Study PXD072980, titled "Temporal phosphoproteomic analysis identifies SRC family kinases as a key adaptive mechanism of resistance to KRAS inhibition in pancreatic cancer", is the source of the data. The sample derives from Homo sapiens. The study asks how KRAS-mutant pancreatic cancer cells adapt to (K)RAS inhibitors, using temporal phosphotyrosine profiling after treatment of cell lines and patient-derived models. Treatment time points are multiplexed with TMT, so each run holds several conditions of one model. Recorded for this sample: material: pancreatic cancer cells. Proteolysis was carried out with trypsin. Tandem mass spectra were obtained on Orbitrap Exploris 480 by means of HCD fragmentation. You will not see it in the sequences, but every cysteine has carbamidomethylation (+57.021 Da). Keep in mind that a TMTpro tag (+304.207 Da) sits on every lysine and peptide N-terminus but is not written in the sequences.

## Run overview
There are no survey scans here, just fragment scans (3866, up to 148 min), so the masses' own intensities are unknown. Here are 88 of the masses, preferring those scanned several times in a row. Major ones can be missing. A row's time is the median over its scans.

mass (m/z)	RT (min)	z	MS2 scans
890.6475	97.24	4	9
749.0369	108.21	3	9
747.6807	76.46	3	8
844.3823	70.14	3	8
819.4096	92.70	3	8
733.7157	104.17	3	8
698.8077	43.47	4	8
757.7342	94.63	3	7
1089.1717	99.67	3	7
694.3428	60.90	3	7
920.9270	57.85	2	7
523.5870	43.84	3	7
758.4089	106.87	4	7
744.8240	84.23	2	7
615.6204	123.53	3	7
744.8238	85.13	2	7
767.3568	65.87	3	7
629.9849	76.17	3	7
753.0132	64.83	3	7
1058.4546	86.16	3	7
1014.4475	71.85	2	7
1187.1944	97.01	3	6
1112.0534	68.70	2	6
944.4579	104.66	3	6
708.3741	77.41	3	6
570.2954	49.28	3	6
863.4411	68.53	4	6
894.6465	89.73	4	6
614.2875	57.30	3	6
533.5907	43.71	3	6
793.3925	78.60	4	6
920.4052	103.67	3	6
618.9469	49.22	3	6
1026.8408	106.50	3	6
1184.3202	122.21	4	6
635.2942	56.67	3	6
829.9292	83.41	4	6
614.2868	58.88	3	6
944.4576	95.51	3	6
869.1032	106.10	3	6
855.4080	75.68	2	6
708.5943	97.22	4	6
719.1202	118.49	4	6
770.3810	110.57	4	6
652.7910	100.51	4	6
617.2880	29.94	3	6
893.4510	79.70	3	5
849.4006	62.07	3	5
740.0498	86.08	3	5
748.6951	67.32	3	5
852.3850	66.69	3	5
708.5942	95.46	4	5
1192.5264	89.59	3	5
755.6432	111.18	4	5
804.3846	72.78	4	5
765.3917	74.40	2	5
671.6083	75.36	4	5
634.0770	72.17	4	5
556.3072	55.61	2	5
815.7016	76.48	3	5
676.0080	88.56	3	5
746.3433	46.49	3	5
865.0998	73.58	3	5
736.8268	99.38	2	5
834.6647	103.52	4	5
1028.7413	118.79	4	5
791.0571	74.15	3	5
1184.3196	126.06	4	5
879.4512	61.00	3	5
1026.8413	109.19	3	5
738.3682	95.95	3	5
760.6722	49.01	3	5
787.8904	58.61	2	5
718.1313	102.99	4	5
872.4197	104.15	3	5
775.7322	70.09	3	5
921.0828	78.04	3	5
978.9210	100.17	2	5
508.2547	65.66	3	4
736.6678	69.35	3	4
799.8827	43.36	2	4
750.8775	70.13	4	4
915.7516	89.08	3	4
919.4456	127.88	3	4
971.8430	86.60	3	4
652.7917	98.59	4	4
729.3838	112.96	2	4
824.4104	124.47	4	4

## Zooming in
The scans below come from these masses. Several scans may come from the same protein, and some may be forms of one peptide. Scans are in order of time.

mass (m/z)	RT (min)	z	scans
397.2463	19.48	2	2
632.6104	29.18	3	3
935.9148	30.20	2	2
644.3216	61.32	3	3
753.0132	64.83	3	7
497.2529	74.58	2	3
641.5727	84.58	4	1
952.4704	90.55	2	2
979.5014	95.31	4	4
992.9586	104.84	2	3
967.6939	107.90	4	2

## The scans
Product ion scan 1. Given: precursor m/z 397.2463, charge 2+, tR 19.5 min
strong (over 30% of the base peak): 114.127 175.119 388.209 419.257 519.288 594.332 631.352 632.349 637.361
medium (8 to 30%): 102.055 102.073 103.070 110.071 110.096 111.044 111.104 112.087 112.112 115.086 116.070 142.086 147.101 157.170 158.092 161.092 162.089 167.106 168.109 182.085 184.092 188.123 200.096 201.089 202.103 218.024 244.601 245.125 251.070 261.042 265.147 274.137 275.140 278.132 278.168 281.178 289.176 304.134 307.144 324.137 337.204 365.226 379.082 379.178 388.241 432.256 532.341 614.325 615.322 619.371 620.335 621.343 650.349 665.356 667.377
Peak identities: nothing assigned
Candidate: unidentified

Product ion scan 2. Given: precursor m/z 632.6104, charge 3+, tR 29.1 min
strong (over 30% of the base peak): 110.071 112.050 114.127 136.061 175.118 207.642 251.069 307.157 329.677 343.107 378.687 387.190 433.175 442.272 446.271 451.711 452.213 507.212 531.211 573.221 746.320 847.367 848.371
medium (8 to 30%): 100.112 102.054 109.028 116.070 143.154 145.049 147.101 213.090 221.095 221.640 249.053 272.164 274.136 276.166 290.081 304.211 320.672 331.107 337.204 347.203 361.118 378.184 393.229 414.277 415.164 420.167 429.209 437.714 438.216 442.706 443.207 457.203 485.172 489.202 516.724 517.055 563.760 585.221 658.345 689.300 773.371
Peak identities:
102.054 → E immonium
110.071 → H immonium
175.118 → y1+
221.640 → b1++
272.164 → b2++
276.166 → y2+
320.672 → b3-H2O++
329.677 → b3++
347.203 → y3+
378.184 → b4-H2O++
387.190 → b4++
414.277 → a1+
442.272 → b1+
442.706 → b5-H2O++
443.207 → b5-H2O++ isotope
446.271 → y4+
451.711 → b5++
452.213 → b5++ isotope
658.345 → b3+
689.300 → y5+
746.320 → y6+
773.371 → b4+
847.367 → y7+
848.371 → y7+ isotope
Candidate: HTDDEM[Oxidation]TGY[Phospho]VATR (prob. 0.99)
Protein: Mitogen-activated protein kinase 14 (MAPK14, Q16539)

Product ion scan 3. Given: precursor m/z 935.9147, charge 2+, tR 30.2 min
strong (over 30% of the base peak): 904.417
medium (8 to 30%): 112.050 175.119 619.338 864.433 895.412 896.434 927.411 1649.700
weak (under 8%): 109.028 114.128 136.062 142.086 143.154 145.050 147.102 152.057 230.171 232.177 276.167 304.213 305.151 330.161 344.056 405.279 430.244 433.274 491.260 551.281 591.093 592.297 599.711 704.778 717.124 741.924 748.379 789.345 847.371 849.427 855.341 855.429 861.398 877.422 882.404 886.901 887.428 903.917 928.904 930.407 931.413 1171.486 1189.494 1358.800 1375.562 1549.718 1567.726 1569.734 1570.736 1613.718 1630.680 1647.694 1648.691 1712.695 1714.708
Peak identities:
175.119 → y1+
276.167 → y2+
405.279 → a1+
433.274 → b1+
619.338 → b3+
748.379 → b4+
847.371 → y7+
849.427 → a5+
877.422 → b5+
903.917 → prec-CH4SO++
930.407 → y8-CH4SO+
931.413 → y8-CH4SO+ isotope
Candidate: QADEEM[Oxidation]TGY[Phospho]VATR (prob. 0.75) or QADEEM[Oxidation]T[Phospho]GYVATR (prob. 0.15)
The peaks do not settle the modification site.
Protein: Mitogen-activated protein kinase 11 (MAPK11, Q15759)

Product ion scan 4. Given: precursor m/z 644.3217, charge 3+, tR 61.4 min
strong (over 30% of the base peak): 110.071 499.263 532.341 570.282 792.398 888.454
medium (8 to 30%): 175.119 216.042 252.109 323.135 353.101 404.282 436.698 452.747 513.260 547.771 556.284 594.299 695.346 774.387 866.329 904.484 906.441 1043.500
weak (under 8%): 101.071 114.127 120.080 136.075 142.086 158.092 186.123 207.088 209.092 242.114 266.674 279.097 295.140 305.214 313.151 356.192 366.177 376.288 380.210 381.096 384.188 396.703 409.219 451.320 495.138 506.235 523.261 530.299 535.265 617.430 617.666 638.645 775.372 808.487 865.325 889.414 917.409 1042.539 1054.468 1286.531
Peak identities:
101.071 → Q immonium
110.071 → H immonium
120.080 → F immonium
136.075 → Y immonium
158.092 → y1-NH3+
175.119 → y1+
216.042 → Y(ph) immonium
252.109 → int(HN)
295.140 → int(NPT-H2O)
305.214 → tag ion
313.151 → int(NPT)
353.101 → int(Y[Phospho]H-CO)
376.288 → a1+
381.096 → int(Y[Phospho]H)
384.188 → int(NPTA)
396.703 → y7++
404.282 → b1+
409.219 → y3+
495.138 → int(Y[Phospho]HN)
506.235 → y4-NH3+
513.260 → b5++
523.261 → y4+
532.341 → b2+
570.282 → b6++
594.299 → y5+
617.430 → a3+
638.645 → prec-NH3+++
695.346 → y6+
774.387 → y7-H2O+
775.372 → y7-NH3+
792.398 → y7+
888.454 → b4+
889.414 → y8-NH3+
906.441 → y8+
1043.500 → y9+
1286.531 → y10+
Candidate: VQIY[Phospho]HNPTANSFR (prob. 0.99)
Protein: Vasodilator-stimulated phosphoprotein (VASP, P50552)

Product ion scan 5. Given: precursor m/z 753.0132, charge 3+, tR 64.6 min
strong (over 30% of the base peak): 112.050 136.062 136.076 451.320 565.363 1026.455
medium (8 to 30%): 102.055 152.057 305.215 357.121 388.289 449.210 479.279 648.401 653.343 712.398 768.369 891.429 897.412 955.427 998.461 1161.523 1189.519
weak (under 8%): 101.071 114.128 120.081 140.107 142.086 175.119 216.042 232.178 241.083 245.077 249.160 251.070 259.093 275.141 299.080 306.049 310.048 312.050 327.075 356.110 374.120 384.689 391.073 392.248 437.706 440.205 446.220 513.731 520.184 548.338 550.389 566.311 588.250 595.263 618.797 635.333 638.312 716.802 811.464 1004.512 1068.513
Peak identities:
102.055 → E immonium
136.076 → Y immonium
216.042 → Y(ph) immonium
241.083 → int(EE-H2O)
245.077 → int(DE)
259.093 → int(EE)
305.215 → tag ion
356.110 → int(DEE-H2O)
357.121 → int(IY[Phospho])
374.120 → int(DEE)
391.073 → int(Y[Phospho]M[Oxidation])
392.248 → b1+
451.320 → y1+
479.279 → b2+
520.184 → int(YIY[Phospho])
548.338 → y2-NH3+
565.363 → y2+
566.311 → b3+
635.333 → b4-H2O+
648.401 → y3-CH4SO+
653.343 → b4+
712.398 → y3+
768.369 → b5+
891.429 → y4-CH4SO+
897.412 → b6+
955.427 → y4+
998.461 → a7+
1004.512 → y5-CH4SO+
1026.455 → b7+
1068.513 → y5+
1161.523 → a8+
1189.519 → b8+
Candidate: SSSSDEEYIY[Phospho]M[Oxidation]NK (prob. 0.99)
Protein: Actin filament-associated protein 1-like 2 (AFAP1L2, Q8N4X5)

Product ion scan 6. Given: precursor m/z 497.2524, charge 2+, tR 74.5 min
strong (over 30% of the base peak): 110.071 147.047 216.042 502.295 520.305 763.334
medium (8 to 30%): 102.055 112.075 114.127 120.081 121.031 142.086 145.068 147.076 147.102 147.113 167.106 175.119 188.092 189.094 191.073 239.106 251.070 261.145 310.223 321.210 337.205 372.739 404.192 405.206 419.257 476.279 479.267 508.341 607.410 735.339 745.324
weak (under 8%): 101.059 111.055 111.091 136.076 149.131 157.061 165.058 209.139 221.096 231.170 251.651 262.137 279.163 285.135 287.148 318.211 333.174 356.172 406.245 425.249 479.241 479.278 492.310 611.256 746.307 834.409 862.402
Peak identities: nothing assigned
Candidate: unidentified

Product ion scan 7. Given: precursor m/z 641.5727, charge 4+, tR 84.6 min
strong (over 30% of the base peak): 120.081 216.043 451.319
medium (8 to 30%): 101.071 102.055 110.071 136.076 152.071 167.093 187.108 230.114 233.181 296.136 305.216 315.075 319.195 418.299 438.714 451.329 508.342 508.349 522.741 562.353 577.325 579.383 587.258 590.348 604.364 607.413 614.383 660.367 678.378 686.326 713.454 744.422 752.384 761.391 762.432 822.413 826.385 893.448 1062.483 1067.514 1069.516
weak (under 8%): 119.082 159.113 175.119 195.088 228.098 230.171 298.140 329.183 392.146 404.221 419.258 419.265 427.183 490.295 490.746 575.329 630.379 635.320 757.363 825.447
Peak identities:
101.071 → Q immonium
102.055 → E immonium
120.081 → F immonium
136.076 → Y immonium
216.043 → Y(ph) immonium
305.216 → tag ion
329.183 → int(VTQ)
392.146 → int(FED)
419.258 → b1+
438.714 → y4-NH3++
451.319 → y1+
490.295 → b2+
490.746 → y5++
562.353 → y2-NH3+
577.325 → b3+
579.383 → y2+
660.367 → b4-H2O+
678.378 → b4+
822.413 → y3+
825.447 → b5+
893.448 → y4+
1067.514 → y6+
1069.516 → b7+
Candidate: NASTFEDVTQVSSAY[Phospho]QK (prob. 0.99)
Protein: Src substrate cortactin (CTTN, Q14247)

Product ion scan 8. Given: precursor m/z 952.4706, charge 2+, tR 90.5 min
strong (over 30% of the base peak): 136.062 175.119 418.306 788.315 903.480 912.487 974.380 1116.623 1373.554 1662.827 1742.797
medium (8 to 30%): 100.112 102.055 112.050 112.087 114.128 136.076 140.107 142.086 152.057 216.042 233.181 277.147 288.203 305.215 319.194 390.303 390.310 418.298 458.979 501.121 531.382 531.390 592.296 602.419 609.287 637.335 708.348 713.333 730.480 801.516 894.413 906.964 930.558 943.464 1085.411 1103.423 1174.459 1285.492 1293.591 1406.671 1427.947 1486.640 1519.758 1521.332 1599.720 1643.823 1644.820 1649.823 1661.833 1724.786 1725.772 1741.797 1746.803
Peak identities:
102.055 → E immonium
112.087 → R-NH3 immonium
136.076 → Y immonium
175.119 → y1+
216.042 → Y(ph) immonium
288.203 → y2+
305.215 → tag ion
390.303 → a1+
418.298 → b1+
501.121 → int(PCY[Phospho])
531.382 → b2+
602.419 → b3+
730.480 → b4+
788.315 → y5+
801.516 → b5+
903.480 → prec-H3PO4++
930.558 → b6+
943.464 → prec-H2O++
974.380 → y7+
1085.411 → y8-H2O+
1103.423 → y8+
1116.623 → b8+
1174.459 → y9+
1285.492 → y10-NH3+
1373.554 → y11+
1486.640 → y12+
1599.720 → b11-NH3+
Candidate: LLAQAEGEPCY[Phospho]IR (prob. 0.99)
Protein: Non-receptor tyrosine-protein kinase TYK2 (TYK2, P29597)

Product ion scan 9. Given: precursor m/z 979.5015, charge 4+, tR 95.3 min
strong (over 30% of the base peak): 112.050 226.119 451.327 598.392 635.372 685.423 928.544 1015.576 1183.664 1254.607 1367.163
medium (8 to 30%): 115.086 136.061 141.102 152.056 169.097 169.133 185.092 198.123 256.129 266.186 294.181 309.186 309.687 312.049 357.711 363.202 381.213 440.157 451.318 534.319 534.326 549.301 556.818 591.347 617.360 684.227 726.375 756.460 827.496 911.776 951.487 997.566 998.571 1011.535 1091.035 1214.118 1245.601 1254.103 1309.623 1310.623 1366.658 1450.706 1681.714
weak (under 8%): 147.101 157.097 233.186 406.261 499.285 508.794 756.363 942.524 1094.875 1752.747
Peak identities:
141.102 → int(PA-CO)
157.097 → int(SP-CO)
169.097 → int(PA)
185.092 → int(SP)
198.123 → int(PQ-CO)
226.119 → int(PQ)
256.129 → int(SPA)
294.181 → int(PPV)
381.213 → int(PPVS)
406.261 → b1+
440.157 → int(PVY[Phospho])
451.318 → y1+
534.319 → b2+
549.301 → int(PPVSPA)
598.392 → y2+
617.360 → b3-H2O+
635.372 → b3+
684.227 → int(PVY[Phospho]ED)
685.423 → y3+
726.375 → int(PTEERL)
756.460 → y4+
827.496 → y5+
928.544 → b6+
942.524 → y6+
997.566 → b7-H2O+
998.571 → b7-H2O+ isotope
1015.576 → b7+
1183.664 → b9+
1245.601 → y19-NH3++
1254.103 → y19++
1254.607 → y19++ isotope
1309.623 → y20-NH3++
1366.658 → y21++
1450.706 → y23++
Candidate: TQTPPVSPAPQPTEERLPSSPVY[Phospho]EDAASFK (prob. 0.85)
Protein: Src substrate cortactin (CTTN, Q14247)

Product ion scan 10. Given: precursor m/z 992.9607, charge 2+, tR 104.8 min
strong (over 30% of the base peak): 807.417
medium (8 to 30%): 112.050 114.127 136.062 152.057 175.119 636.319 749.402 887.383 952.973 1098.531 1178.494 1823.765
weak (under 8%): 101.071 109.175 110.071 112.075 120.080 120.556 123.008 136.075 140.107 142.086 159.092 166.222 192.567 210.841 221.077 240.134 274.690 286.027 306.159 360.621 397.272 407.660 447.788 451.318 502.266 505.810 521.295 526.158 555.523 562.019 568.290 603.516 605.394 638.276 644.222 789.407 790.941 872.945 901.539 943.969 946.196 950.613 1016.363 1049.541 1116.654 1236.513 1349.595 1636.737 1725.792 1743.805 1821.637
Peak identities:
136.075 → Y immonium
175.119 → y1+
240.134 → int(PAA)
306.159 → y2+
502.266 → int(PAAYV)
521.295 → b2+
568.290 → y4+
636.319 → b3+
749.402 → b4+
807.417 → y7+
943.969 → prec-H3PO4++
1178.494 → b7+
1236.513 → y10+
1349.595 → y11+
Candidate: SEDIY[Phospho]ADPAAYVMR (prob. 0.99)
Protein: Pleckstrin homology domain-containing family A member 6 (PLEKHA6, Q9Y2H5)

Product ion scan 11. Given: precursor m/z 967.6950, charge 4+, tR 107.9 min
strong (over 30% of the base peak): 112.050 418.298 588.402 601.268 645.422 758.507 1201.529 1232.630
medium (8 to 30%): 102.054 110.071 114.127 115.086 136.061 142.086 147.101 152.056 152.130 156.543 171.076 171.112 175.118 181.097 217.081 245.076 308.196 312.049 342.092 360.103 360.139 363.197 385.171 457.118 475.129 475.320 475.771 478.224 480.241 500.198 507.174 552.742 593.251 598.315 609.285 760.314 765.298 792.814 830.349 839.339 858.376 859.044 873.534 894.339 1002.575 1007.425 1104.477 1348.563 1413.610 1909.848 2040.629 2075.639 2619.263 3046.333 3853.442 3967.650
Peak identities:
102.054 → E immonium
171.112 → int(GL)
175.118 → y1+
217.081 → int(DT)
245.076 → int(DE)
308.196 → int(PPL)
342.092 → int(DED-H2O)
360.103 → int(DED)
360.139 → int(TEE)
363.197 → y3+
385.171 → int(DPTA)
418.298 → b1+
475.129 → int(DEDD)
475.320 → b2+
478.224 → y4+
500.198 → int(PTADD)
507.174 → int(TEEM[Oxidation])
552.742 → y10++
588.402 → b3+
593.251 → y5+
601.268 → y11++
609.285 → int(PPLEGD)
645.422 → b4+
758.507 → b5+
765.298 → y7+
873.534 → b6+
894.339 → y8+
1002.575 → b7+
1007.425 → y9+
1104.477 → y10+
1201.529 → y11+
1232.630 → b9+
1348.563 → y12+
1413.610 → y13-CH4SO+
Candidate: LGLGIDEDDPTADDTSAAVTEEM[Oxidation]PPLEGDDDTSR (prob. 0.99)
Protein: Heat shock protein HSP 90-alpha (HSP90AA1, P07900)

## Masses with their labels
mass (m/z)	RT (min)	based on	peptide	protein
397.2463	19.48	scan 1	no label	-
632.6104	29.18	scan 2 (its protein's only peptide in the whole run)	HTDDEM[Oxidation]TGY[Phospho]VATR	MAPK14 (rests on one peptide)
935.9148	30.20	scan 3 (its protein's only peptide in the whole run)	QADEEM[Oxidation]TGY[Phospho]VATR (site uncertain)	MAPK11 (rests on one peptide)
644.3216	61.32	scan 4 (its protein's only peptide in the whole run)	VQIY[Phospho]HNPTANSFR	VASP (rests on one peptide)
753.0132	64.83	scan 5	SSSSDEEYIY[Phospho]M[Oxidation]NK	AFAP1L2
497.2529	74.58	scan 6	no label	-
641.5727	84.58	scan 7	NASTFEDVTQVSSAY[Phospho]QK	CTTN
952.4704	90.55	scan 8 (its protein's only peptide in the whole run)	LLAQAEGEPCY[Phospho]IR	TYK2 (rests on one peptide)
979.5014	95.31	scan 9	TQTPPVSPAPQPTEERLPSSPVY[Phospho]EDAASFK	CTTN
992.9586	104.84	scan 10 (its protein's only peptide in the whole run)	SEDIY[Phospho]ADPAAYVMR	PLEKHA6 (rests on one peptide)
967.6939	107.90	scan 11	LGLGIDEDDPTADDTSAAVTEEM[Oxidation]PPLEGDDDTSR	HSP90AA1

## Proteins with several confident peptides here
- Scans 7 and 9: 2 peptides of Src substrate cortactin (CTTN, Q14247). These scans cover residues 320-336 and 399-428 of its 550 residues.